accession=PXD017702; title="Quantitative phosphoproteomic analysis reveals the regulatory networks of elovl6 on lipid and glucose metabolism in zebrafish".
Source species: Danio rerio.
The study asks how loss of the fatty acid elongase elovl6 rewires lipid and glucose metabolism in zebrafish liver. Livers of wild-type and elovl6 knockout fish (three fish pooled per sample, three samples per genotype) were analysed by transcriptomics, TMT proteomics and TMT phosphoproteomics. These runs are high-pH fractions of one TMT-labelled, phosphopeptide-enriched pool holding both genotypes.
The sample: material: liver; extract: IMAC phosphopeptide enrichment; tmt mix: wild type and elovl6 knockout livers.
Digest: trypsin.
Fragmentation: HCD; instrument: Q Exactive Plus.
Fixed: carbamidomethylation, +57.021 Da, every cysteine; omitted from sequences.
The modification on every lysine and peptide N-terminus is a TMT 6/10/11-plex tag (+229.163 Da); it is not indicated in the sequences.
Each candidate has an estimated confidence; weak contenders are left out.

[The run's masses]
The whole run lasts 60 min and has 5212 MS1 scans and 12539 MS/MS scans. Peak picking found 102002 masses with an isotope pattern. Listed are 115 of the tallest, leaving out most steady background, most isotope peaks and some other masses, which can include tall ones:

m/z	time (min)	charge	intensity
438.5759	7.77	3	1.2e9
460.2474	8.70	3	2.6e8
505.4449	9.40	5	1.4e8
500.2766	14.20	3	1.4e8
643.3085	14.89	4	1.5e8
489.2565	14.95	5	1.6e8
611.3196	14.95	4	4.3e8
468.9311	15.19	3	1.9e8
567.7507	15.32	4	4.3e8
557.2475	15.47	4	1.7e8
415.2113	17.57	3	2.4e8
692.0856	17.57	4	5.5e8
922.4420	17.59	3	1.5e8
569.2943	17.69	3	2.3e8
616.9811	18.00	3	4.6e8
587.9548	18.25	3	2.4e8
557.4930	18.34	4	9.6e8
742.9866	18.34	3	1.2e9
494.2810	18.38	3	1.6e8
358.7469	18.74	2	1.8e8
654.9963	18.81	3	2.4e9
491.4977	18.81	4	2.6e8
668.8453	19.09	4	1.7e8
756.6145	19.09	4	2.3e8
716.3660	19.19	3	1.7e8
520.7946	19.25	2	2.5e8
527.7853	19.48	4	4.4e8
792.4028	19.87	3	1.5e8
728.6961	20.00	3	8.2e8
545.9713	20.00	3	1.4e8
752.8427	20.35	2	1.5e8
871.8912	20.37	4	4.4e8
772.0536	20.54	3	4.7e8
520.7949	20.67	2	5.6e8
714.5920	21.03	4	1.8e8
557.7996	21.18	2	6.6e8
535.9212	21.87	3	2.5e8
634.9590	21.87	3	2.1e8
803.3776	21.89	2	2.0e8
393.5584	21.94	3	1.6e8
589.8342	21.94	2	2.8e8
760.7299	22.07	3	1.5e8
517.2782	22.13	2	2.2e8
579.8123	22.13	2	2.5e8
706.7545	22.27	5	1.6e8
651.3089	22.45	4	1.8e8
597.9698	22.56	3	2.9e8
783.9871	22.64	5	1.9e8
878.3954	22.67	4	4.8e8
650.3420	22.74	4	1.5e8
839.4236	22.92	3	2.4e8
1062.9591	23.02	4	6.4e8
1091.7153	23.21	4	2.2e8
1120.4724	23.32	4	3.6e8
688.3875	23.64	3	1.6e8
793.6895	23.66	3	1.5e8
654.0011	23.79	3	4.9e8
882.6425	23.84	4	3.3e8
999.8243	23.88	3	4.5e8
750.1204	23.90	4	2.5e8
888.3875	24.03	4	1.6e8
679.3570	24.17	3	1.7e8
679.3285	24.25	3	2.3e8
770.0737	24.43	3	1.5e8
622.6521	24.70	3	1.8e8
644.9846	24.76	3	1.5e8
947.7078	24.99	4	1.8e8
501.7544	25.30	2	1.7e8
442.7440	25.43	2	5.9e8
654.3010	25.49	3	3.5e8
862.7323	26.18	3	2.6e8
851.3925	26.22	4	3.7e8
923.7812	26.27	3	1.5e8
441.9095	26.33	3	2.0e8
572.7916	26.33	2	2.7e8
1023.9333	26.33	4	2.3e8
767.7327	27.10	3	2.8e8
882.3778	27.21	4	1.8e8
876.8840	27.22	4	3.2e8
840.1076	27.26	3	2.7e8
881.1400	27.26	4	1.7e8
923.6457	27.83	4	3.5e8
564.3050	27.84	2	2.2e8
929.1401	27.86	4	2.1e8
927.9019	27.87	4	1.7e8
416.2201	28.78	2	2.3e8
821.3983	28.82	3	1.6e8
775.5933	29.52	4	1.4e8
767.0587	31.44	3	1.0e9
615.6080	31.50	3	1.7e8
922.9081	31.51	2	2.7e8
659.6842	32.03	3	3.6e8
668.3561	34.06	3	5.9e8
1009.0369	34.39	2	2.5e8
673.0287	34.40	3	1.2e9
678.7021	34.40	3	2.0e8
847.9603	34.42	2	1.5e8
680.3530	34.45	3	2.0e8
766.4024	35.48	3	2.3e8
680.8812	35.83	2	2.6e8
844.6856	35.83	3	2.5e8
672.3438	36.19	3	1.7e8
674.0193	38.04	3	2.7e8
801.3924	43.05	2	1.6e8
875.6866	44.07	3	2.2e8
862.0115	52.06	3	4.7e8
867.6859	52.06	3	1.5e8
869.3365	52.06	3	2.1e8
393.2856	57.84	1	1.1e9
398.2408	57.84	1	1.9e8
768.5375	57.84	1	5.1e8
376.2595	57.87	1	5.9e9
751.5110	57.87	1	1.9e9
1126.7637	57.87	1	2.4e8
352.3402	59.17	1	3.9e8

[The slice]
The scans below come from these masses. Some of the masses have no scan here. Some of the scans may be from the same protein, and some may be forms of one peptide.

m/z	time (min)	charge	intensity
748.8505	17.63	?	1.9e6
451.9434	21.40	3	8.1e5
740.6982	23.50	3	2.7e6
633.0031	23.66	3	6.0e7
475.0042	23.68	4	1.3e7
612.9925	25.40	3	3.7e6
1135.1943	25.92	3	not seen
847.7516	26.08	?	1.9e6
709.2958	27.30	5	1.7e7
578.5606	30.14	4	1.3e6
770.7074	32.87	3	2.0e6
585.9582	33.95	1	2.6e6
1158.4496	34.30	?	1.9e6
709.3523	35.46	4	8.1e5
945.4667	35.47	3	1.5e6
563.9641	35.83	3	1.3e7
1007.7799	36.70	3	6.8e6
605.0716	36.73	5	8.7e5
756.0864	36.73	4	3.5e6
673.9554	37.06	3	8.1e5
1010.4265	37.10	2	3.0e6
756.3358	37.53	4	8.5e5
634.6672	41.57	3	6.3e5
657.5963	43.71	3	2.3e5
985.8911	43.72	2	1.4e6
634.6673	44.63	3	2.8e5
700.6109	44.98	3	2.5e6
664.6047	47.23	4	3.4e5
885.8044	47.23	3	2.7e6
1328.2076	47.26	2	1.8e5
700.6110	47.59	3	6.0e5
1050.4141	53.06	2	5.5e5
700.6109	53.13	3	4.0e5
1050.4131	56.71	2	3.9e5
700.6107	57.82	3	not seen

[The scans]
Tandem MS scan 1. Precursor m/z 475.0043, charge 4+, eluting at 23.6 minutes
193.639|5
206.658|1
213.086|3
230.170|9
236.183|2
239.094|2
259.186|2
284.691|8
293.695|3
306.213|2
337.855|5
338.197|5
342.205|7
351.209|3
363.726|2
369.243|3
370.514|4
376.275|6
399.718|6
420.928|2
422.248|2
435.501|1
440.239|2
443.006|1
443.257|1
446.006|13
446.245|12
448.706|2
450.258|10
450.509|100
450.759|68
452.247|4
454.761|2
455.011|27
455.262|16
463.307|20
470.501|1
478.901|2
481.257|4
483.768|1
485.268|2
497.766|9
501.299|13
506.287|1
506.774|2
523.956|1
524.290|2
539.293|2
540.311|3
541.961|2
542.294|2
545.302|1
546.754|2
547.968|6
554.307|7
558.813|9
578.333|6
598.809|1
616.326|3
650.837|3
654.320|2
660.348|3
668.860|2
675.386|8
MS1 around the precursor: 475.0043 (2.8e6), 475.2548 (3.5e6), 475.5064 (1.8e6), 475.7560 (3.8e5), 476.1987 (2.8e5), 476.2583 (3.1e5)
Peptide: RLS[Phospho]DDGRIPDSK (0.99)
Source protein: RAF proto-oncogene serine/threonine-protein kinase (raf1b, Q4V900)
Fragment annotation: 376.275 = y1, 463.307 = y2, 578.333 = y3, 675.386 = y4, 338.197 = y4++, 501.299 = y7++, 558.813 = y8++, 616.326 = y9++, 193.639 = b1++, 448.706 = b5++, 370.514 = b7+++, 478.901 = b10+++, 650.837 = y10-H3PO4++, 284.691 = b3-H3PO4++, 342.205 = b4-H3PO4++, 399.718 = b5-H3PO4++, 546.754 = b7-NH3++, 668.860 = b10-H3PO4++, 450.509 = precursor-H3PO4++++, 470.501 = precursor-H2O++++, 213.086 = int. PD, 230.170 = intact tag, 450.759 = precursor-H3PO4++++ M+1

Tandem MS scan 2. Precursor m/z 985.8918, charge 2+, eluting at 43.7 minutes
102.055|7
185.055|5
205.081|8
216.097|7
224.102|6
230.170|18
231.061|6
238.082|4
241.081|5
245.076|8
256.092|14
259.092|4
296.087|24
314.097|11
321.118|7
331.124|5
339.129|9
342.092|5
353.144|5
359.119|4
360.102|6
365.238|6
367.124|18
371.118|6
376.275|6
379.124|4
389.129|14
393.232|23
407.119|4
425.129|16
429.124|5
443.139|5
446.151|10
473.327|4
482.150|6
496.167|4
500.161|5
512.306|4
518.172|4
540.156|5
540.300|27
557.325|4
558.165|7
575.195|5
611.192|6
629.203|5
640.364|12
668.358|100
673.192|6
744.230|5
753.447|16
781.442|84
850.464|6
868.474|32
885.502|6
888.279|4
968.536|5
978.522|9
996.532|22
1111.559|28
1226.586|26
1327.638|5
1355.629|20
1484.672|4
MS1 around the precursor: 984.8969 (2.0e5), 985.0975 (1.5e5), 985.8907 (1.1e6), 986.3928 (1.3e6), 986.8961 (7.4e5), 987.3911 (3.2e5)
Peptide: YFQISQDDEES[Phospho]DAD (0.99)
Source protein: Large ribosomal subunit protein eL22 (rpl22l1, Q0VFW0)
Fragment annotation: 205.081 = y2, 393.232 = b1, 540.300 = b2, 668.358 = b3, 781.442 = b4, 868.474 = b5, 996.532 = b6, 1111.559 = b7, 1226.586 = b8, 1355.629 = b9, 1484.672 = b10, 389.129 = y4-H3PO4, 518.172 = y5-H3PO4, 850.464 = b5-H2O, 978.522 = b6-H2O, 365.238 = a1, 512.306 = a2, 640.364 = a3, 753.447 = a4, 968.536 = a6, 1327.638 = a9, 216.097 = int. SQ, 231.061 = int. DD, 241.081 = int. EE-H2O, 245.076 = int. DE, 259.092 = int. EE, 331.124 = int. SQD, 342.092 = int. DDE-H2O, 359.119 = int. QDD, 360.102 = int. DDE, 446.151 = int. SQDD, 102.055 = E immonium, 230.170 = intact tag

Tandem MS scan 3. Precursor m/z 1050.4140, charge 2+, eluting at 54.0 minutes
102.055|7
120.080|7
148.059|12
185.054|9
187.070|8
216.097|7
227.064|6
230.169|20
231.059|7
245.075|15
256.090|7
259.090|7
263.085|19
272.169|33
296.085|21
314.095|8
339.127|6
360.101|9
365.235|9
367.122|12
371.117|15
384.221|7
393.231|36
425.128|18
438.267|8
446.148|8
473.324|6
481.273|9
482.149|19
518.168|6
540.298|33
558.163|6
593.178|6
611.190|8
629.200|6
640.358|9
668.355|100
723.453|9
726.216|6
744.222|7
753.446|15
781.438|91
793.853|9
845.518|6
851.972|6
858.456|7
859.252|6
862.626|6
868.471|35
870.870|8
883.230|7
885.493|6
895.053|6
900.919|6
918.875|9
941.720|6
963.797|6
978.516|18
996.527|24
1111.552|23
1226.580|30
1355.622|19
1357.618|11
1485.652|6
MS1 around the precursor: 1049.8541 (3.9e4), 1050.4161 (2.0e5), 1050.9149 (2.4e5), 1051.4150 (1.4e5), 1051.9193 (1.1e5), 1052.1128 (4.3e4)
Compared with scan 2, the neutral mass is about 129.04 Da heavier. The peaks in common include scan 2's b2, b3, b4, b5, b6, b7, b8 and b9.
Peptide: YFQISQDDEES[Phospho]DADE (0.99)
Source protein: Large ribosomal subunit protein eL22 (rpl22l1, Q0VFW0)
Fragment annotation: 148.059 = y1, 263.085 = y2, 393.231 = b1, 540.298 = b2, 668.355 = b3, 781.438 = b4, 868.471 = b5, 996.527 = b6, 1111.552 = b7, 1226.580 = b8, 1355.622 = b9, 245.075 = y2-H2O, 518.168 = y5-H3PO4, 978.516 = b6-H2O, 365.235 = a1, 640.358 = a3, 753.446 = a4, 187.070 = int. DA, 216.097 = int. SQ, 231.059 = int. DD, 259.090 = int. EE, 360.101 = int. DDE, 446.148 = int. SQDD, 102.055 = E immonium, 120.080 = F immonium, 230.169 = intact tag

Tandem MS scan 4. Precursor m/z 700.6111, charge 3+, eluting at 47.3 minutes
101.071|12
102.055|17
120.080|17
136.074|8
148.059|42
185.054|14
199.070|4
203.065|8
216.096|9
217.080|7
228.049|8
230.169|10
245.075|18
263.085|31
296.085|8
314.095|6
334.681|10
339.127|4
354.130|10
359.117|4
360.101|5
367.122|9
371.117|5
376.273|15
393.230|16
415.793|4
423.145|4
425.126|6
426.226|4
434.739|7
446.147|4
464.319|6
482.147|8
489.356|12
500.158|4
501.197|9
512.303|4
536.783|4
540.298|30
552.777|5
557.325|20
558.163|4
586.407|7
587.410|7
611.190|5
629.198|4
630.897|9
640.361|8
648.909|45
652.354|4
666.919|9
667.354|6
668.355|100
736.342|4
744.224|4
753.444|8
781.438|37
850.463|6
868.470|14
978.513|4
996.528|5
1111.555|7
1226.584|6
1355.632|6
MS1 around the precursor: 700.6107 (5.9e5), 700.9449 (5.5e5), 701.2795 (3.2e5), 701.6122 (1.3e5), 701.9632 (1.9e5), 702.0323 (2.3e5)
The same neutral mass as scan 3, at another charge, but 7 min earlier. Recurring here: that scan's b4, b5, b6, b7, b8, b9, y1 and y2.
Peptide: YFQISQDDEES[Phospho]DADE (0.99)
Source protein: Large ribosomal subunit protein eL22 (rpl22l1, Q0VFW0)
Fragment annotation: 148.059 = y1, 263.085 = y2, 393.230 = b1, 540.298 = b2, 668.355 = b3, 781.438 = b4, 868.470 = b5, 996.528 = b6, 1111.555 = b7, 1226.584 = b8, 1355.632 = b9, 245.075 = y2-H2O, 850.463 = b5-H2O, 978.513 = b6-H2O, 512.303 = a2, 640.361 = a3, 753.444 = a4, 216.096 = int. SQ, 359.117 = int. QDD, 360.101 = int. DDE, 446.147 = int. SQDD, 101.071 = Q immonium, 102.055 = E immonium, 120.080 = F immonium, 136.074 = Y immonium, 230.169 = intact tag

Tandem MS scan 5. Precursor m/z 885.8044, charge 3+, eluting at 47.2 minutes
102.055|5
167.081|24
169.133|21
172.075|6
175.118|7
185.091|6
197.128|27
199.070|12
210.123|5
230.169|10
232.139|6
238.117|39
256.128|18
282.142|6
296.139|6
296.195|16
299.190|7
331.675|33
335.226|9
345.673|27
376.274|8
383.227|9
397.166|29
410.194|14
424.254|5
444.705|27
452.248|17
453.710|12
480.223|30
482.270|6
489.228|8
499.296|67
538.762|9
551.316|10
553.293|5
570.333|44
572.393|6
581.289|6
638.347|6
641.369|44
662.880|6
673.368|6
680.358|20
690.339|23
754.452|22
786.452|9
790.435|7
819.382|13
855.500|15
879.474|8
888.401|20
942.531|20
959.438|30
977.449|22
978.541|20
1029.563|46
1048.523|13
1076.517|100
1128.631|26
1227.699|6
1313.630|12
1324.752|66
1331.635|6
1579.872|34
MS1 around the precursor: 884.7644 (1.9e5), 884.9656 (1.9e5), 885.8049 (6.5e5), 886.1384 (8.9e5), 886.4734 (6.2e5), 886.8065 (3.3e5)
Peptide: S[Phospho]PPVESAVPSAPVVSSTLAAPGLGR (0.99)
Source protein: LSM14A mRNA processing body assembly factor a isoform X1 (lsm14aa, A0A8M9PUV2)
Fragment annotation: 175.118 = y1, 232.139 = y2, 499.296 = y5, 570.333 = y6, 641.369 = y7, 754.452 = y8, 855.500 = y9, 942.531 = y10, 1029.563 = y11, 1128.631 = y12, 1227.699 = y13, 1324.752 = y14, 662.880 = y14++, 1579.872 = y17, 790.435 = y17++, 397.166 = b1, 690.339 = b4, 819.382 = b5, 977.449 = b7, 1076.517 = b8, 1331.635 = b11, 482.270 = y5-NH3, 888.401 = b6-H2O, 879.474 = b7-H3PO4, 959.438 = b7-H2O, 978.541 = b8-H3PO4, 1313.630 = b11-H2O, 1048.523 = a8, 167.081 = int. PS-H2O, 169.133 = int. PV-CO, 185.091 = int. PS, 197.128 = int. PV, 238.117 = int. PSA-H2O, 256.128 = int. PSA, 296.195 = int. PVV, 383.227 = int. PVVS, 452.248 = int. PSAPV, 551.316 = int. PSAPVV, 581.289 = int. PPVESA, 102.055 = E immonium, 230.169 = intact tag

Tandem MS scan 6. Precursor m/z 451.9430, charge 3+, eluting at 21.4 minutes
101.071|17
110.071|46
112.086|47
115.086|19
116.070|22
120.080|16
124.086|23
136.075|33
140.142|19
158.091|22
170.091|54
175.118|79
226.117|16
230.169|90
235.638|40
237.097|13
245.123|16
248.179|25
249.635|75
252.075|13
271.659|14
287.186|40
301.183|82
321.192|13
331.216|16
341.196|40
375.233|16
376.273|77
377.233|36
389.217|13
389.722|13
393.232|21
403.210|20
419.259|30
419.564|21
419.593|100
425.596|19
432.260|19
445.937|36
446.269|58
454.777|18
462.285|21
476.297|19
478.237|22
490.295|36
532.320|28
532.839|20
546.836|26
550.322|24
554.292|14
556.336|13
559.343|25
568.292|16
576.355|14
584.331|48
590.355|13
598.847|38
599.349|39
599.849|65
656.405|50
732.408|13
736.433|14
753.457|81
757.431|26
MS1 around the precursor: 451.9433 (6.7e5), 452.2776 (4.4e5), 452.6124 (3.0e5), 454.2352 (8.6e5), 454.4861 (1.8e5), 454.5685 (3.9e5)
Peptide: TNRPPLALSR (0.99)
Source protein: Ribosomal protein L18 (rpl18, Q6DGL0)
Fragment annotation: 175.118 = y1, 375.233 = y3, 446.269 = y4, 656.405 = y6, 753.457 = y7, 377.233 = y7++, 331.216 = b1, 301.183 = b3++, 454.777 = b6++, 490.295 = b7++, 546.836 = b8++, 590.355 = b9++, 158.091 = y1-NH3, 245.123 = y2-NH3, 736.433 = y7-NH3, 584.331 = b3-NH3, 341.196 = b4-NH3++, 389.722 = b5-NH3++, 445.937 = precursor-H2O+++, 112.086 = R-NH3 immonium, 230.169 = intact tag

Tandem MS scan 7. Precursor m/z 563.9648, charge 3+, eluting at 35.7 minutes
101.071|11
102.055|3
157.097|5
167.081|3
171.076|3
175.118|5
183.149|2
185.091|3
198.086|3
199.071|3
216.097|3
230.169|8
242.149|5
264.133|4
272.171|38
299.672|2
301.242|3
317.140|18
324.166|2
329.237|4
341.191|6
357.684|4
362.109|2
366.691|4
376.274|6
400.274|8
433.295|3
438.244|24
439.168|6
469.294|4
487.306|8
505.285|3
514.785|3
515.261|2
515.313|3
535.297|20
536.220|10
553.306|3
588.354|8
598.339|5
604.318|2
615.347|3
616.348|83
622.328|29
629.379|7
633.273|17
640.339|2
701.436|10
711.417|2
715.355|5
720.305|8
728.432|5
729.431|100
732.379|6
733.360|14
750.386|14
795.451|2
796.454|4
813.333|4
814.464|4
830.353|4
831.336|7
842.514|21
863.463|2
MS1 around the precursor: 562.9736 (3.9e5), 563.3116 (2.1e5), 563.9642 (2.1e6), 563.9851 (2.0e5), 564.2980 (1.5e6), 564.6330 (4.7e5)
Peptide: VASELIQSPPS[Phospho]PR (0.99)
Source protein: Basic-helix-loop-helix protein (bhlhe40, Q0D311)
Fragment annotation: 175.118 = y1, 272.171 = y2, 439.168 = y3, 536.220 = y4, 633.273 = y5, 317.140 = y5++, 720.305 = y6, 329.237 = b1, 400.274 = b2, 487.306 = b3, 616.348 = b4, 729.431 = b5, 842.514 = b6, 341.191 = y3-H3PO4, 438.244 = y4-H3PO4, 535.297 = y5-H3PO4, 622.328 = y6-H3PO4, 750.386 = y7-H3PO4, 830.353 = y7-H2O, 831.336 = y7-NH3, 863.463 = y8-H3PO4, 553.306 = y10-H3PO4++, 469.294 = b3-H2O, 598.339 = b4-H2O, 711.417 = b5-H2O, 301.242 = a1, 588.354 = a4, 701.436 = a5, 157.097 = int. SP-CO, 167.081 = int. SP-H2O, 185.091 = int. SP, 198.086 = int. QS-H2O, 216.097 = int. QS, 242.149 = int. IQ, 362.109 = int. PPS[Phospho], 101.071 = Q immonium, 102.055 = E immonium, 230.169 = intact tag

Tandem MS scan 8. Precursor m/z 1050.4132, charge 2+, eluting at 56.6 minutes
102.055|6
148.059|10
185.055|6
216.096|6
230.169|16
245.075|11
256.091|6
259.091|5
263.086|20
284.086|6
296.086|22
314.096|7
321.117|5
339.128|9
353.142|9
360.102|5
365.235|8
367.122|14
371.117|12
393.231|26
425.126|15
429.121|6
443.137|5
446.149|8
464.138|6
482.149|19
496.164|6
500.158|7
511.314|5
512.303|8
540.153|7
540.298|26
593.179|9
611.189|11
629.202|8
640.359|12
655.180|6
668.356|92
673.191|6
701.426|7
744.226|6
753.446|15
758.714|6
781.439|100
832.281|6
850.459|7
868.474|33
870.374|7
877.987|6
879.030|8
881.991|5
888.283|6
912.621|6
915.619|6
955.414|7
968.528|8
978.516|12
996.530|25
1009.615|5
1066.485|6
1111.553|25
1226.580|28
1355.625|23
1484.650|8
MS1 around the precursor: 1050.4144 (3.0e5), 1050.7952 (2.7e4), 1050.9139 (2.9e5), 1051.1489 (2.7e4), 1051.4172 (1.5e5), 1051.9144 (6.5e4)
The same neutral mass as scan 4, at another charge, but 9 min later. The peaks in common include that scan's b4, b5, b6, b7, b8, b9, y1 and y2.
Peptide: YFQISQDDEES[Phospho]DADE (0.99)
Source protein: Large ribosomal subunit protein eL22 (rpl22l1, Q0VFW0)
Fragment annotation: 148.059 = y1, 263.086 = y2, 393.231 = b1, 540.298 = b2, 668.356 = b3, 781.439 = b4, 868.474 = b5, 996.530 = b6, 1111.553 = b7, 1226.580 = b8, 1355.625 = b9, 245.075 = y2-H2O, 850.459 = b5-H2O, 978.516 = b6-H2O, 365.235 = a1, 512.303 = a2, 640.359 = a3, 753.446 = a4, 968.528 = a6, 216.096 = int. SQ, 259.091 = int. EE, 360.102 = int. DDE, 446.149 = int. SQDD, 102.055 = E immonium, 230.169 = intact tag

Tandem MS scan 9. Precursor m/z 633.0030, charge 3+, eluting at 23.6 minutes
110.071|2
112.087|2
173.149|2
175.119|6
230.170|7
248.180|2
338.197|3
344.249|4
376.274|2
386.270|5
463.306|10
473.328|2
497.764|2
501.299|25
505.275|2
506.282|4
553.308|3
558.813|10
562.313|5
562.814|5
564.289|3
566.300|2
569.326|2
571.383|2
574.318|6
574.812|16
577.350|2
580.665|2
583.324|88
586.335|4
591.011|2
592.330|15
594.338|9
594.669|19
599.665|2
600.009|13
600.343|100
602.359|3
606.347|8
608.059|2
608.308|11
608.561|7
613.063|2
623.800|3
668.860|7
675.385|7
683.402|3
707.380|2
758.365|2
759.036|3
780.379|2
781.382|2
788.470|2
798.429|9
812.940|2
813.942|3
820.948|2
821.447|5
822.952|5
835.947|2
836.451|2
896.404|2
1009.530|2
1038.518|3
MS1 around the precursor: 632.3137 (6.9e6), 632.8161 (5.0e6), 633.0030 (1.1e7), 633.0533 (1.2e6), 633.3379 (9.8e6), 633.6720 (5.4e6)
Same neutral mass as scan 1, in a different charge state and at about the same time. Shared peaks include scan 1's y1, y2, y4, y4++, y7++ and y8++.
Peptide: RLS[Phospho]DDGRIPDSK (0.99)
Source protein: RAF proto-oncogene serine/threonine-protein kinase (raf1b, Q4V900)
Fragment annotation: 376.274 = y1, 463.306 = y2, 675.385 = y4, 338.197 = y4++, 788.470 = y5, 501.299 = y7++, 558.813 = y8++, 386.270 = b1, 781.382 = b4, 896.404 = b5, 707.380 = y11-H3PO4++, 683.402 = b4-H3PO4, 798.429 = b5-H3PO4, 506.282 = b7-H3PO4++, 668.860 = b10-H3PO4++, 600.343 = precursor-H3PO4+++, 112.087 = R-NH3 immonium, 230.170 = intact tag

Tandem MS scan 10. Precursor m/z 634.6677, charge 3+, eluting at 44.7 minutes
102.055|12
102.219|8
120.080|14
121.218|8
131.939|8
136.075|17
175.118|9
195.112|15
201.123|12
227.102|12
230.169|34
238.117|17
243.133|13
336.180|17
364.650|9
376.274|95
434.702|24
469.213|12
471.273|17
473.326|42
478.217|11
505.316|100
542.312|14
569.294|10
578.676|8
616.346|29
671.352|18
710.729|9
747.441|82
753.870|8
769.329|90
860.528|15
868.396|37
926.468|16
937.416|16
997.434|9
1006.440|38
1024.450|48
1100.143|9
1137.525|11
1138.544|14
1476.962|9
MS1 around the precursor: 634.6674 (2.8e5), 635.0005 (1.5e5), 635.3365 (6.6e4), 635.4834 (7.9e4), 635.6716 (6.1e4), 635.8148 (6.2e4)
Peptide: TGT[Phospho]AEVSSILEEK (0.60) / T[Phospho]GTAEVSSILEEK (0.40)
These differ only in where the modification sits.
Source protein: ATP synthase subunit alpha (atp5fa1, Q08BA1)
Fragment annotation, taking the likeliest candidate: 376.274 = y1, 505.316 = y2, 747.441 = y4, 860.528 = y5, 769.329 = b5, 868.396 = b6, 616.346 = y3-H2O, 471.273 = b3-H3PO4, 542.312 = b4-H3PO4, 671.352 = b5-H3PO4, 937.416 = b7-H2O, 1024.450 = b8-H2O, 1137.525 = b9-H2O, 201.123 = int. SI, 243.133 = int. LE, 102.055 = E immonium, 230.169 = intact tag

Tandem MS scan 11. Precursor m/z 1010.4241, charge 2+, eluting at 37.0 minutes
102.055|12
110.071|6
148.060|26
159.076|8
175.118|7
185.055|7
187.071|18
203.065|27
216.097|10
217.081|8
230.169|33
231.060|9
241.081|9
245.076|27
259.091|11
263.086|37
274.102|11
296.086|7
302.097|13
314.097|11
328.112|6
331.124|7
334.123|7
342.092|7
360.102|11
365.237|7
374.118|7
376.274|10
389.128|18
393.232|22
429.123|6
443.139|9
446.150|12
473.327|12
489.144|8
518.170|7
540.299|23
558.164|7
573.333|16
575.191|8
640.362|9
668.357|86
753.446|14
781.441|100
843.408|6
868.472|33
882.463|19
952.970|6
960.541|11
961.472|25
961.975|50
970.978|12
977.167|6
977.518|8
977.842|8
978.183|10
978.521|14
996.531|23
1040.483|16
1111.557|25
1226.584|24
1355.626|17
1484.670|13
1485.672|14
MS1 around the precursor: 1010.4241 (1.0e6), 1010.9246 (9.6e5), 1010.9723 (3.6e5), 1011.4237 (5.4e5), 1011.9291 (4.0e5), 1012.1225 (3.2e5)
Relative to scan 4, the neutral mass is about 79.98 Da lighter. The peaks in common include scan 4's b4, b5, b6, b7, b8, b9, y1 and y2.
Peptide: YFQISQDDEESDADE (0.90)
Source protein: Large ribosomal subunit protein eL22 (rpl22l1, Q0VFW0)
Fragment annotation: 148.060 = y1, 263.086 = y2, 334.123 = y3, 393.232 = b1, 540.299 = b2, 668.357 = b3, 781.441 = b4, 868.472 = b5, 996.531 = b6, 1111.557 = b7, 1226.584 = b8, 1355.626 = b9, 1484.670 = b10, 245.076 = y2-H2O, 518.170 = y5-H2O, 978.521 = b6-H2O, 365.237 = a1, 640.362 = a3, 753.446 = a4, 159.076 = int. DA-CO, 185.055 = int. SD-H2O, 187.071 = int. DA, 203.065 = int. SD, 216.097 = int. SQ, 217.081 = int. ES, 231.060 = int. DD, 241.081 = int. EE-H2O, 259.091 = int. EE, 274.102 = int. SDA, 302.097 = int. DAD, 331.124 = int. SQD, 342.092 = int. DDE-H2O, 360.102 = int. DDE, 374.118 = int. DEE, 389.128 = int. SDAD, 446.150 = int. SQDD, 489.144 = int. DDEE, 102.055 = E immonium, 230.169 = intact tag, 1485.672 = b10 M+1

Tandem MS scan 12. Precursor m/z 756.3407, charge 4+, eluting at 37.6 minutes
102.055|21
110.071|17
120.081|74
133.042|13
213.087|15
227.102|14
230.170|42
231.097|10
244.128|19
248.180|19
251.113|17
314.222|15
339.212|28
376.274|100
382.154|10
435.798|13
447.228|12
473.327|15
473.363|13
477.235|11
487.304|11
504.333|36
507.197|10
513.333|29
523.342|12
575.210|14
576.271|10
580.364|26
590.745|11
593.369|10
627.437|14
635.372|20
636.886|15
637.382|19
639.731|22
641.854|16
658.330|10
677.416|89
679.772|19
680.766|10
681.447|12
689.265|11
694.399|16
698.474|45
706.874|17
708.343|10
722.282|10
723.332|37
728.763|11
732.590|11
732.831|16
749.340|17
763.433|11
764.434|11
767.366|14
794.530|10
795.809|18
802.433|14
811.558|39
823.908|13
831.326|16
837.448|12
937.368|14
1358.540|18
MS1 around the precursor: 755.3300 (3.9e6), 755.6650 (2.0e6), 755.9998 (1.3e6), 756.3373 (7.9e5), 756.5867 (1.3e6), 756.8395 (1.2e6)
Peptide: QSDHS[Phospho]PSAEETEAETEFCPGFK isolated at M+1 (0.45) / QS[Phospho]DHSPSAEETEAETEFCPGFK isolated at M+1 (0.05)
These differ only in where the modification sits.
Source protein: Exosome complex component 10 (exosc10, F1Q5Q7), if the peptide is right
Fragment annotation, taking the likeliest candidate: 376.274 = y1, 523.342 = y2, 580.364 = y3, 677.416 = y4, 339.212 = y4++, 837.448 = y5, 680.766 = b10-NH3++, 795.809 = b12-NH3++, 831.326 = b13-NH3++, 102.055 = E immonium, 110.071 = H immonium, 120.081 = F immonium, 133.042 = C(cam) immonium, 230.170 = intact tag

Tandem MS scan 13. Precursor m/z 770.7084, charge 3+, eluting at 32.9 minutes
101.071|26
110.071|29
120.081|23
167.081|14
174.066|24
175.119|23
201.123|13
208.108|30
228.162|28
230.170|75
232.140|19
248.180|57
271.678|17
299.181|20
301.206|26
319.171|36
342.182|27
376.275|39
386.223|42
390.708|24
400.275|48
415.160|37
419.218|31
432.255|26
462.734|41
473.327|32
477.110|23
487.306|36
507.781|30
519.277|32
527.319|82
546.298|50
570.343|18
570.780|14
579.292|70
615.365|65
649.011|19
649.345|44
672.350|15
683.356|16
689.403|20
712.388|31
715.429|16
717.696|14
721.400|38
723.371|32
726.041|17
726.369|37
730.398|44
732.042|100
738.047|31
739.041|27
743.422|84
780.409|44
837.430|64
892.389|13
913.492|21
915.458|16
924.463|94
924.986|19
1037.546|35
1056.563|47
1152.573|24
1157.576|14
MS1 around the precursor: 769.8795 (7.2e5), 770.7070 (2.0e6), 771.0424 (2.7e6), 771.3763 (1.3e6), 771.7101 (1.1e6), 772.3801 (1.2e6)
Peptide: AVSQQTS[Phospho]FDLSGPHNLSGR (0.70) / AVSQQT[Phospho]SFDLSGPHNLSGR (0.25)
These differ only in where the modification sits.
Source protein: TP53-binding protein 1 (tp53bp1, A0A8M6Z753)
Fragment annotation, taking the likeliest candidate: 175.119 = y1, 232.140 = y2, 319.171 = y3, 432.255 = y4, 546.298 = y5, 683.356 = y6, 342.182 = y6++, 780.409 = y7, 390.708 = y7++, 837.430 = y8, 419.218 = y8++, 924.463 = y9, 462.734 = y9++, 1037.546 = y10, 519.277 = y10++, 1152.573 = y11, 301.206 = b1, 400.275 = b2, 487.306 = b3, 615.365 = b4, 743.422 = b5, 913.492 = b7-H3PO4, 715.429 = a5, 738.047 = precursor-H3PO4+++, 201.123 = int. LS, 101.071 = Q immonium, 110.071 = H immonium, 120.081 = F immonium, 230.170 = intact tag

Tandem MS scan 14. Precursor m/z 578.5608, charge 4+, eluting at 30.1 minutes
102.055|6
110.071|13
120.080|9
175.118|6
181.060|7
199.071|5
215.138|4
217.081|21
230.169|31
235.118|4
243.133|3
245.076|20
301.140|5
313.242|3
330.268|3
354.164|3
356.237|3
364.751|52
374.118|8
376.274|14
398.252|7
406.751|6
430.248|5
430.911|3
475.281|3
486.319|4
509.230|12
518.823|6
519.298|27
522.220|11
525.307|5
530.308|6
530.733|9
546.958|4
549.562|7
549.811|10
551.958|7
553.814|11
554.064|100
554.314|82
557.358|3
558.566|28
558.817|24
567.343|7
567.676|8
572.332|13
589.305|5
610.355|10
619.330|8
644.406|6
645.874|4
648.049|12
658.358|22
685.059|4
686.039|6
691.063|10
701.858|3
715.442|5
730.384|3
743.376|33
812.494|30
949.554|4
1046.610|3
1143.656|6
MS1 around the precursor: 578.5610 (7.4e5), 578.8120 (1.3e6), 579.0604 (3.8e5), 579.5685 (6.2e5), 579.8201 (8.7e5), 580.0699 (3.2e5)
Peptide: EALDTFDRPQT[Phospho]PVRK (0.99)
Source protein: TP53-binding protein 1 (tp53bp1, A0A8M6Z753)
Fragment annotation: 376.274 = y1, 364.751 = y4++, 430.911 = y8+++, 551.958 = y11+++, 430.248 = b2, 658.358 = b4, 589.305 = b8++, 701.858 = b10++, 356.237 = y4-NH3++, 518.823 = y7-H3PO4++, 743.376 = b11-H3PO4++, 554.064 = precursor-H3PO4++++, 102.055 = E immonium, 120.080 = F immonium, 230.169 = intact tag, 554.314 = precursor-H3PO4++++ M+1

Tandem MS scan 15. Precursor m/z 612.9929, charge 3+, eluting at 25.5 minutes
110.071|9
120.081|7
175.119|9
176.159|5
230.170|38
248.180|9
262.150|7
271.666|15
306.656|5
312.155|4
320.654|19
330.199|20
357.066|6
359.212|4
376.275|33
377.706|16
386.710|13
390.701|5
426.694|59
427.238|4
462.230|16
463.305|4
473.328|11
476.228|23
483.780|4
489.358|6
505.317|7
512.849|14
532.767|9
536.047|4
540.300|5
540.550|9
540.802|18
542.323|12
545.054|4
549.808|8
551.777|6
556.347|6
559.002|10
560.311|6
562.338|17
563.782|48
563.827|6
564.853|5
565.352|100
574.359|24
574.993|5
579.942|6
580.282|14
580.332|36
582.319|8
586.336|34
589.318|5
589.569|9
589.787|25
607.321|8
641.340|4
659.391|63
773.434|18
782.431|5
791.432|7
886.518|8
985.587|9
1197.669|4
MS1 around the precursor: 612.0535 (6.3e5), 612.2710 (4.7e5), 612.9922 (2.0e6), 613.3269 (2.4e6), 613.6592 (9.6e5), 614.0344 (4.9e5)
Peptide: SRS[Phospho]PDVLNPGEK (0.70) / S[Phospho]RSPDVLNPGEK (0.25)
These differ only in where the modification sits.
Source protein: Sorting nexin-30 (snx30, Q566W7)
Fragment annotation, taking the likeliest candidate: 376.275 = y1, 505.317 = y2, 562.338 = y3, 659.391 = y4, 330.199 = y4++, 773.434 = y5, 886.518 = y6, 985.587 = y7, 1197.669 = y9, 320.654 = b3++, 426.694 = b5++, 476.228 = b6++, 532.767 = b7++, 589.787 = b8++, 542.323 = b3-H3PO4, 271.666 = b3-H3PO4++, 377.706 = b5-H3PO4++, 427.238 = b6-H3PO4++, 483.780 = b7-H3PO4++, 540.802 = b8-H3PO4++, 580.332 = precursor-H3PO4+++, 607.321 = precursor-NH3+++, 312.155 = int. PDV, 230.170 = intact tag

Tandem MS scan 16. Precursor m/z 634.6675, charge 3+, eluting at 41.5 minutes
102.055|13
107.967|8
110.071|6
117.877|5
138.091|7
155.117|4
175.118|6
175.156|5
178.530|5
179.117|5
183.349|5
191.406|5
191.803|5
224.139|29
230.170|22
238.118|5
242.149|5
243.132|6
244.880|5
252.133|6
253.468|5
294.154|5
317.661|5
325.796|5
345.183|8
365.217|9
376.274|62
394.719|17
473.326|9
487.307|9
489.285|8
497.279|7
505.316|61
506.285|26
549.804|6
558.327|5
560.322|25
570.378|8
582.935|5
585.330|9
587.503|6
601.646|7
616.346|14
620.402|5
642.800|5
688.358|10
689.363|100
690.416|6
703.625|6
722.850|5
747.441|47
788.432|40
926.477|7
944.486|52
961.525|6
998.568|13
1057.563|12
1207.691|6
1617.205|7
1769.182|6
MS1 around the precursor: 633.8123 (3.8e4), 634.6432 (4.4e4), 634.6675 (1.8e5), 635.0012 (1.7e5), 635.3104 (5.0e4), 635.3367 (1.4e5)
Peptide: TGTAEVSS[Phospho]ILEEK (0.60) / TGTAEVS[Phospho]SILEEK (0.40)
These differ only in where the modification sits.
Source protein: ATP synthase subunit alpha (atp5fa1, Q08BA1)
Fragment annotation, taking the likeliest candidate: 376.274 = y1, 505.316 = y2, 747.441 = y4, 489.285 = b3, 560.322 = b4, 689.363 = b5, 788.432 = b6, 487.307 = y2-H2O, 616.346 = y3-H2O, 365.217 = y4-H2O++, 558.327 = y8-H3PO4++, 944.486 = b8-H3PO4, 1057.563 = b9-H3PO4, 243.132 = int. LE, 102.055 = E immonium, 230.170 = intact tag

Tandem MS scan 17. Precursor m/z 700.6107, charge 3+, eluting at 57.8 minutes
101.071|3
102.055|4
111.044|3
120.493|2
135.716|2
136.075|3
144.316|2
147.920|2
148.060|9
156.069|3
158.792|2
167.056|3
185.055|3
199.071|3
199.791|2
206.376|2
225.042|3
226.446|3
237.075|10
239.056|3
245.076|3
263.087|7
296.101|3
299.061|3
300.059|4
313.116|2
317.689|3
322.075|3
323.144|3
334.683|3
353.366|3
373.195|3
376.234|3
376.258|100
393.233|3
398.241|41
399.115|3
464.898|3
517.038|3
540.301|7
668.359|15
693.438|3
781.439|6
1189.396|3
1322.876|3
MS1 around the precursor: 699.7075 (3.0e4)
The same precursor as scan 4, but 10 min later. The peaks in common include scan 4's b1, b2, b3, b4, y1 and y2.
Peptide: YFQISQDDEES[Phospho]DADE (0.60) / YFQIS[Phospho]QDDEESDADE (0.30)
These differ only in where the modification sits.
Source protein: Large ribosomal subunit protein eL22 (rpl22l1, Q0VFW0)
Fragment annotation, taking the likeliest candidate: 148.060 = y1, 263.087 = y2, 393.233 = b1, 540.301 = b2, 668.359 = b3, 781.439 = b4, 245.076 = y2-H2O, 101.071 = Q immonium, 102.055 = E immonium, 136.075 = Y immonium

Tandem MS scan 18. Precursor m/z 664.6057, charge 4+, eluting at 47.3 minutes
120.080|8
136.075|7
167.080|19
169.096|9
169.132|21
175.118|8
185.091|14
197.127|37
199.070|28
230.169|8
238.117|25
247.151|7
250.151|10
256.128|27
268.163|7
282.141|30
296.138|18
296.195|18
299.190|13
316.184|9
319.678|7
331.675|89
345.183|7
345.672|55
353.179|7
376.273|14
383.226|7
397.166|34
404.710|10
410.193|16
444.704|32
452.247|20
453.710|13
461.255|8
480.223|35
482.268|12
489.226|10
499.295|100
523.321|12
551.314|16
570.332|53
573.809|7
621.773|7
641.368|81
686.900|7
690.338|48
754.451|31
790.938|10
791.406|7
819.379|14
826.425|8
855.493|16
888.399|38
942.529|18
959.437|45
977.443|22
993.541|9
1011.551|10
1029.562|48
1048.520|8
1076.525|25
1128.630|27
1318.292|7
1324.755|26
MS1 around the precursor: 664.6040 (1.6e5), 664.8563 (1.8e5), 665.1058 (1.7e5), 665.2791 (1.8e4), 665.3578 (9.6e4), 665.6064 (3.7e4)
Same neutral mass as scan 5, in a different charge state and at about the same time. The peaks in common include scan 5's y6, y7, y8, y9, y10, y11, y12 and y14.
Peptide: S[Phospho]PPVESAVPSAPVVSSTLAAPGLGR (0.99)
Source protein: LSM14A mRNA processing body assembly factor a isoform X1 (lsm14aa, A0A8M9PUV2)
Fragment annotation: 175.118 = y1, 499.295 = y5, 250.151 = y5++, 570.332 = y6, 641.368 = y7, 754.451 = y8, 855.493 = y9, 942.529 = y10, 1029.562 = y11, 1128.630 = y12, 1324.755 = y14, 397.166 = b1, 690.338 = b4, 819.379 = b5, 977.443 = b7, 1076.525 = b8, 482.268 = y5-NH3, 1011.551 = y11-H2O, 888.399 = b6-H2O, 959.437 = b7-H2O, 1048.520 = a8, 167.080 = int. PS-H2O, 169.096 = int. AP, 169.132 = int. PV-CO, 185.091 = int. PS, 197.127 = int. PV, 238.117 = int. PSA-H2O, 256.128 = int. PSA, 268.163 = int. AVP, 296.195 = int. PVV, 353.179 = int. PSAP, 383.226 = int. PVVS, 452.247 = int. PSAPV, 551.314 = int. PSAPVV, 230.169 = intact tag

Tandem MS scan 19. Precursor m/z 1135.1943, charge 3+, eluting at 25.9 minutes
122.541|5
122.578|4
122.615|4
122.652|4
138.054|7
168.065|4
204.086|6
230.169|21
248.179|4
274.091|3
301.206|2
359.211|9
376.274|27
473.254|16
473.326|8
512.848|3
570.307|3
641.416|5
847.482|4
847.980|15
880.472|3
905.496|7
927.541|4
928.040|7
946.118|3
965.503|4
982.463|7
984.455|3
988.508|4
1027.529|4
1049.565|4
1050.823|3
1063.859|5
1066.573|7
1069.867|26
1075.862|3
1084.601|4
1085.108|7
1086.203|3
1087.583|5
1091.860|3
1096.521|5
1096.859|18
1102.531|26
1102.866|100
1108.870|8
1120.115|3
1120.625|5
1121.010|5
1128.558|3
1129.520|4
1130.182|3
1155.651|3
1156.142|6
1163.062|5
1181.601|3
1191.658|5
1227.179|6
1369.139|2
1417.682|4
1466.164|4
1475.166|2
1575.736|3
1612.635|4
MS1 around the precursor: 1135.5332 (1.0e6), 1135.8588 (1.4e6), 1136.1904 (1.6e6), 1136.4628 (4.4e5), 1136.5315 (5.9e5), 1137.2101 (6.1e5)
Peptide: ENPPAEDSS[Phospho]DEDDKRNQGNLYDK (0.45) / ENPPAEDS[Phospho]SDEDDKRNQGNLYDK (0.40)
These differ only in where the modification sits.
Source protein: Dolichyl-diphosphooligosaccharide--protein glycosyltransferase subunit STT3B (stt3b, E7EZE2)
Fragment annotation, taking the likeliest candidate: 376.274 = y1, 1066.573 = y7, 847.482 = y10++, 1466.164 = y21++, 359.211 = b1, 473.254 = b2, 570.307 = b3, 982.463 = b7, 1612.635 = b13-H3PO4, 1102.531 = precursor-H3PO4+++, 1129.520 = precursor-NH3+++, 230.169 = intact tag, 1102.866 = precursor-H3PO4+++ M+1

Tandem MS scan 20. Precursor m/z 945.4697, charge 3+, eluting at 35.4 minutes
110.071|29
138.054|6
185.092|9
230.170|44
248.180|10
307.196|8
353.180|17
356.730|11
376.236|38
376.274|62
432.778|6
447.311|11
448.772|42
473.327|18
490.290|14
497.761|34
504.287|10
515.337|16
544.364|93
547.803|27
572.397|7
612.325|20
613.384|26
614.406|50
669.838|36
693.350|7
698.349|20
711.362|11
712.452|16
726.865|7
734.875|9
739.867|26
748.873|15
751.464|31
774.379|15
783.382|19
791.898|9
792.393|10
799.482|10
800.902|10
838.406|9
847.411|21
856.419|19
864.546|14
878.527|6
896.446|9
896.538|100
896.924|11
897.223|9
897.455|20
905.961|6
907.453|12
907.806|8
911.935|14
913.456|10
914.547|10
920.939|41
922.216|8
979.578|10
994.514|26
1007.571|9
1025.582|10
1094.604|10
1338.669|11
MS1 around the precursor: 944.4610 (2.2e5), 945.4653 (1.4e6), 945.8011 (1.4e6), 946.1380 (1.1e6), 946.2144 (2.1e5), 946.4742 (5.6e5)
Peptide: ATLVHIDDEDGTSQEPSVS[Phospho]PAK (0.99)
Source protein: Sorbin and SH3 domain-containing protein 1 isoform X1 (sorbs1, A0AB32T8J5)
Fragment annotation: 376.274 = y1, 447.311 = y2, 544.364 = y3, 711.362 = y4, 897.455 = y6, 994.514 = y7, 497.761 = y7++, 515.337 = b3, 614.406 = b4, 751.464 = b5, 376.236 = b5++, 864.546 = b6, 432.778 = b6++, 979.578 = b7, 490.290 = b7++, 1094.604 = b8, 547.803 = b8++, 612.325 = b9++, 1338.669 = b10, 669.838 = b10++, 698.349 = b11++, 748.873 = b12++, 792.393 = b13++, 856.419 = b14++, 920.939 = b15++, 613.384 = y4-H3PO4, 693.350 = y4-H2O, 307.196 = y4-H3PO4++, 712.452 = y5-H3PO4, 356.730 = y5-H3PO4++, 799.482 = y6-H3PO4, 896.538 = y7-H3PO4, 448.772 = y7-H3PO4++, 1025.582 = y8-H3PO4, 739.867 = b12-H2O++, 783.382 = b13-H2O++, 847.411 = b14-H2O++, 911.935 = b15-H2O++, 185.092 = int. PS, 110.071 = H immonium, 230.170 = intact tag

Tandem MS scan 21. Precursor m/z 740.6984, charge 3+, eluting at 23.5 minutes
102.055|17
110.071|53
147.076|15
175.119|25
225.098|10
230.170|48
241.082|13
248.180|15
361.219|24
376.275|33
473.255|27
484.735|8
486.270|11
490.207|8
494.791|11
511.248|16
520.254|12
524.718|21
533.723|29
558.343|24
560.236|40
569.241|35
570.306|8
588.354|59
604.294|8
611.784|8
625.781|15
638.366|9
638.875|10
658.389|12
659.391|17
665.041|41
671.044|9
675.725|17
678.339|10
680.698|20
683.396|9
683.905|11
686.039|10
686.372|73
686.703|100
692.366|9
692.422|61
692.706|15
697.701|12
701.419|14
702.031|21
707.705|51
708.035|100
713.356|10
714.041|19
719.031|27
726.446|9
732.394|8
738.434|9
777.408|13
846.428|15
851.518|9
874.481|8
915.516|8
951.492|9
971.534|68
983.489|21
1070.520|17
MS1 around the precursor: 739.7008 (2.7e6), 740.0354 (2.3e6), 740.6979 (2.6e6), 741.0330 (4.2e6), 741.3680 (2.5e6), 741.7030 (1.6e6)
Peptide: LSQPM[Oxidation]LHSHS[Phospho]VTTDSVR (0.90)
Source protein: TP53-binding protein 1 (tp53bp1, A0A8M6Z753)
Fragment annotation: 175.119 = y1, 361.219 = y3, 678.339 = y6, 777.408 = y7, 558.343 = b3, 915.516 = b6, 570.306 = b8++, 846.428 = y8-H3PO4, 983.489 = y9-H3PO4, 1070.520 = y10-H3PO4, 604.294 = y11-H3PO4++, 638.366 = b4-NH3, 738.434 = b5-CH4SO, 851.518 = b6-CH4SO, 708.035 = precursor-H3PO4+++, 110.071 = H immonium, 230.170 = intact tag

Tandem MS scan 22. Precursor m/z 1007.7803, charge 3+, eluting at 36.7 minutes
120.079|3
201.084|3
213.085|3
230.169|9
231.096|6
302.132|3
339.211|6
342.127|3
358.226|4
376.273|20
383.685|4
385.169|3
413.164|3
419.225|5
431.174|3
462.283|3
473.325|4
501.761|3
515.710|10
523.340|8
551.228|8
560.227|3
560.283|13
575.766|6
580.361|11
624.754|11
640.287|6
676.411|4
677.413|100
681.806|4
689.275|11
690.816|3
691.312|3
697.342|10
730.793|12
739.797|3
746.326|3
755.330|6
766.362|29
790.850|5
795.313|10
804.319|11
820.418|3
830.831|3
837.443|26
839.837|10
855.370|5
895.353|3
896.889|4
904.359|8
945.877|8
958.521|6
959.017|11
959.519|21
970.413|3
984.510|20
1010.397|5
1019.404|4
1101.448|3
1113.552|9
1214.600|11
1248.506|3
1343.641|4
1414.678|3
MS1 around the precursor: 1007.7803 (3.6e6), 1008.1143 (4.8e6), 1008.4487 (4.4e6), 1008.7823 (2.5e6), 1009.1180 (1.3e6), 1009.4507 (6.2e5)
Peptide: QSDHS[Phospho]PSAEETEAETEFCPGFK (0.99)
Source protein: Exosome complex component 10 (exosc10, F1Q5Q7)
Fragment annotation: 376.273 = y1, 523.340 = y2, 580.361 = y3, 677.413 = y4, 339.211 = y4++, 837.443 = y5, 419.225 = y5++, 984.510 = y6, 1113.552 = y7, 1214.600 = y8, 1343.641 = y9, 1414.678 = y10, 358.226 = b1, 560.283 = b3, 697.342 = b4, 560.227 = b8++, 1248.506 = b9, 624.754 = b9++, 689.275 = b10++, 739.797 = b11++, 804.319 = b12++, 839.837 = b13++, 904.359 = b14++, 1019.404 = b16++, 820.418 = y5-NH3, 766.362 = b5-H3PO4, 383.685 = b5-H3PO4++, 515.710 = b7-H2O++, 1101.448 = b8-H2O, 551.228 = b8-H2O++, 575.766 = b9-H3PO4++, 640.287 = b10-H3PO4++, 690.816 = b11-H3PO4++, 730.793 = b11-H2O++, 755.330 = b12-H3PO4++, 795.313 = b12-H2O++, 790.850 = b13-H3PO4++, 830.831 = b13-H2O++, 855.370 = b14-H3PO4++, 895.353 = b14-H2O++, 945.877 = b15-H2O++, 970.413 = b16-H3PO4++, 1010.397 = b16-H2O++, 201.084 = int. AE, 213.085 = int. ET-H2O, 231.096 = int. ET, 302.132 = int. TEA, 385.169 = int. PSAE, 431.174 = int. AEET, 120.079 = F immonium, 230.169 = intact tag, 691.312 = b11-H3PO4++ M+1

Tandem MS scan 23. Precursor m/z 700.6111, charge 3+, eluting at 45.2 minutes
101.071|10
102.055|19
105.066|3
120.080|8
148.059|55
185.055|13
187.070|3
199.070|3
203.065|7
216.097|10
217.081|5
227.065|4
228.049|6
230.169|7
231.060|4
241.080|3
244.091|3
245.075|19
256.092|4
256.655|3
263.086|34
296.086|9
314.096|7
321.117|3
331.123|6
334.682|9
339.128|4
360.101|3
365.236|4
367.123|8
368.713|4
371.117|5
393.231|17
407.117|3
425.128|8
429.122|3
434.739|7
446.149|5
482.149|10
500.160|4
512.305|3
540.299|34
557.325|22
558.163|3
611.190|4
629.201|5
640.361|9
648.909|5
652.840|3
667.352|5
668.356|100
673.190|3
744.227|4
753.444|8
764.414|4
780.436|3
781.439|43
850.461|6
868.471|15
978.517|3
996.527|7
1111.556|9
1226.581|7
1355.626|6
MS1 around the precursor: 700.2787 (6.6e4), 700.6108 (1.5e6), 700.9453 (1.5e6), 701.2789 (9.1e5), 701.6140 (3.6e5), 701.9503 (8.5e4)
The same precursor as scan 4, but 2 min earlier. Recurring here: scan 4's b4, b5, b6, b7, b8, b9, y1 and y2.
Peptide: YFQISQDDEES[Phospho]DADE (0.99)
Source protein: Large ribosomal subunit protein eL22 (rpl22l1, Q0VFW0)
Fragment annotation: 148.059 = y1, 263.086 = y2, 393.231 = b1, 540.299 = b2, 668.356 = b3, 781.439 = b4, 868.471 = b5, 996.527 = b6, 1111.556 = b7, 1226.581 = b8, 1355.626 = b9, 245.075 = y2-H2O, 764.414 = b4-NH3, 850.461 = b5-H2O, 978.517 = b6-H2O, 365.236 = a1, 512.305 = a2, 640.361 = a3, 753.444 = a4, 187.070 = int. DA, 203.065 = int. DD-CO, 216.097 = int. SQ, 231.060 = int. DD, 244.091 = int. QD, 331.123 = int. SQD, 360.101 = int. DDE, 446.149 = int. SQDD, 101.071 = Q immonium, 102.055 = E immonium, 120.080 = F immonium, 230.169 = intact tag

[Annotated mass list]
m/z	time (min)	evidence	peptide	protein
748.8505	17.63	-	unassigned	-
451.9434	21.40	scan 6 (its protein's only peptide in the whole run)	TNRPPLALSR	rpl18 (rests on one peptide)
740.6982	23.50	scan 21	LSQPM[Oxidation]LHSHS[Phospho]VTTDSVR	tp53bp1
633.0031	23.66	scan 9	RLS[Phospho]DDGRIPDSK	raf1b
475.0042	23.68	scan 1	RLS[Phospho]DDGRIPDSK	raf1b
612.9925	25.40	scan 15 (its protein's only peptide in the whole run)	SRS[Phospho]PDVLNPGEK (site uncertain)	snx30 (rests on one peptide)
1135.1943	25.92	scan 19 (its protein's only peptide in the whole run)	ENPPAEDSS[Phospho]DEDDKRNQGNLYDK (site uncertain)	stt3b (rests on one peptide)
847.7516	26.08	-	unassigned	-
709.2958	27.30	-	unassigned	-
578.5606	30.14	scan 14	EALDTFDRPQT[Phospho]PVRK	tp53bp1
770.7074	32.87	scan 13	AVSQQTS[Phospho]FDLSGPHNLSGR (site uncertain)	tp53bp1
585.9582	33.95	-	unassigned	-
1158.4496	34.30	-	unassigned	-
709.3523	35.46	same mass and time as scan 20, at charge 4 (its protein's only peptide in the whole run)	ATLVHIDDEDGTSQEPSVS[Phospho]PAK	sorbs1 (rests on one peptide)
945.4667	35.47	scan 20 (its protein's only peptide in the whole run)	ATLVHIDDEDGTSQEPSVS[Phospho]PAK	sorbs1 (rests on one peptide)
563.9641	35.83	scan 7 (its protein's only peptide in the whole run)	VASELIQSPPS[Phospho]PR	bhlhe40 (rests on one peptide)
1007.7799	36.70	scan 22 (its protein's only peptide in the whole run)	QSDHS[Phospho]PSAEETEAETEFCPGFK	exosc10 (rests on one peptide)
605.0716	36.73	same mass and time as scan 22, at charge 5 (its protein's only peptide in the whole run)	QSDHS[Phospho]PSAEETEAETEFCPGFK	exosc10 (rests on one peptide)
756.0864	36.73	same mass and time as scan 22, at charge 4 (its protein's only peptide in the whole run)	QSDHS[Phospho]PSAEETEAETEFCPGFK	exosc10 (rests on one peptide)
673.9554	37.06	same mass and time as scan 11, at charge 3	YFQISQDDEESDADE	rpl22l1
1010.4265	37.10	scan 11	YFQISQDDEESDADE	rpl22l1
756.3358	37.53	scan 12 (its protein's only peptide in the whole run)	QSDHS[Phospho]PSAEETEAETEFCPGFK isolated at M+1 (only a guess)	exosc10, if the peptide is right (rests on one peptide)
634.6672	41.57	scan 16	TGTAEVSS[Phospho]ILEEK (site uncertain)	atp5fa1
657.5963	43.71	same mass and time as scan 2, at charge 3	YFQISQDDEES[Phospho]DAD	rpl22l1
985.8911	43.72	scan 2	YFQISQDDEES[Phospho]DAD	rpl22l1
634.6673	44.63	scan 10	TGT[Phospho]AEVSSILEEK (site uncertain)	atp5fa1
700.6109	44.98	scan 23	YFQISQDDEES[Phospho]DADE	rpl22l1
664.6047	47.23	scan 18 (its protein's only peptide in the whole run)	S[Phospho]PPVESAVPSAPVVSSTLAAPGLGR	lsm14aa (rests on one peptide)
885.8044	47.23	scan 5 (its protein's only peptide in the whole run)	S[Phospho]PPVESAVPSAPVVSSTLAAPGLGR	lsm14aa (rests on one peptide)
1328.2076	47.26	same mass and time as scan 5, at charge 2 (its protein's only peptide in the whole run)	S[Phospho]PPVESAVPSAPVVSSTLAAPGLGR	lsm14aa (rests on one peptide)
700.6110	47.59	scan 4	YFQISQDDEES[Phospho]DADE	rpl22l1
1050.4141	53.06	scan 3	YFQISQDDEES[Phospho]DADE	rpl22l1
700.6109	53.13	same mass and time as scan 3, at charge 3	YFQISQDDEES[Phospho]DADE	rpl22l1
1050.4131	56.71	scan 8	YFQISQDDEES[Phospho]DADE	rpl22l1
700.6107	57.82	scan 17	YFQISQDDEES[Phospho]DADE (site uncertain)	rpl22l1

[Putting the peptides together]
- Scans 2, 3, 4, 8, 11, 17 and 23: 2 peptides of Large ribosomal subunit protein eL22 (rpl22l1, Q0VFW0). These scans cover residues 112-126 of its 126 residues.
- Scans 13, 14 and 21: 3 peptides of TP53-binding protein 1 (tp53bp1, A0A8M6Z753). These scans cover residues 624-640, 1011-1025 and 1047-1065 of its 1762 residues.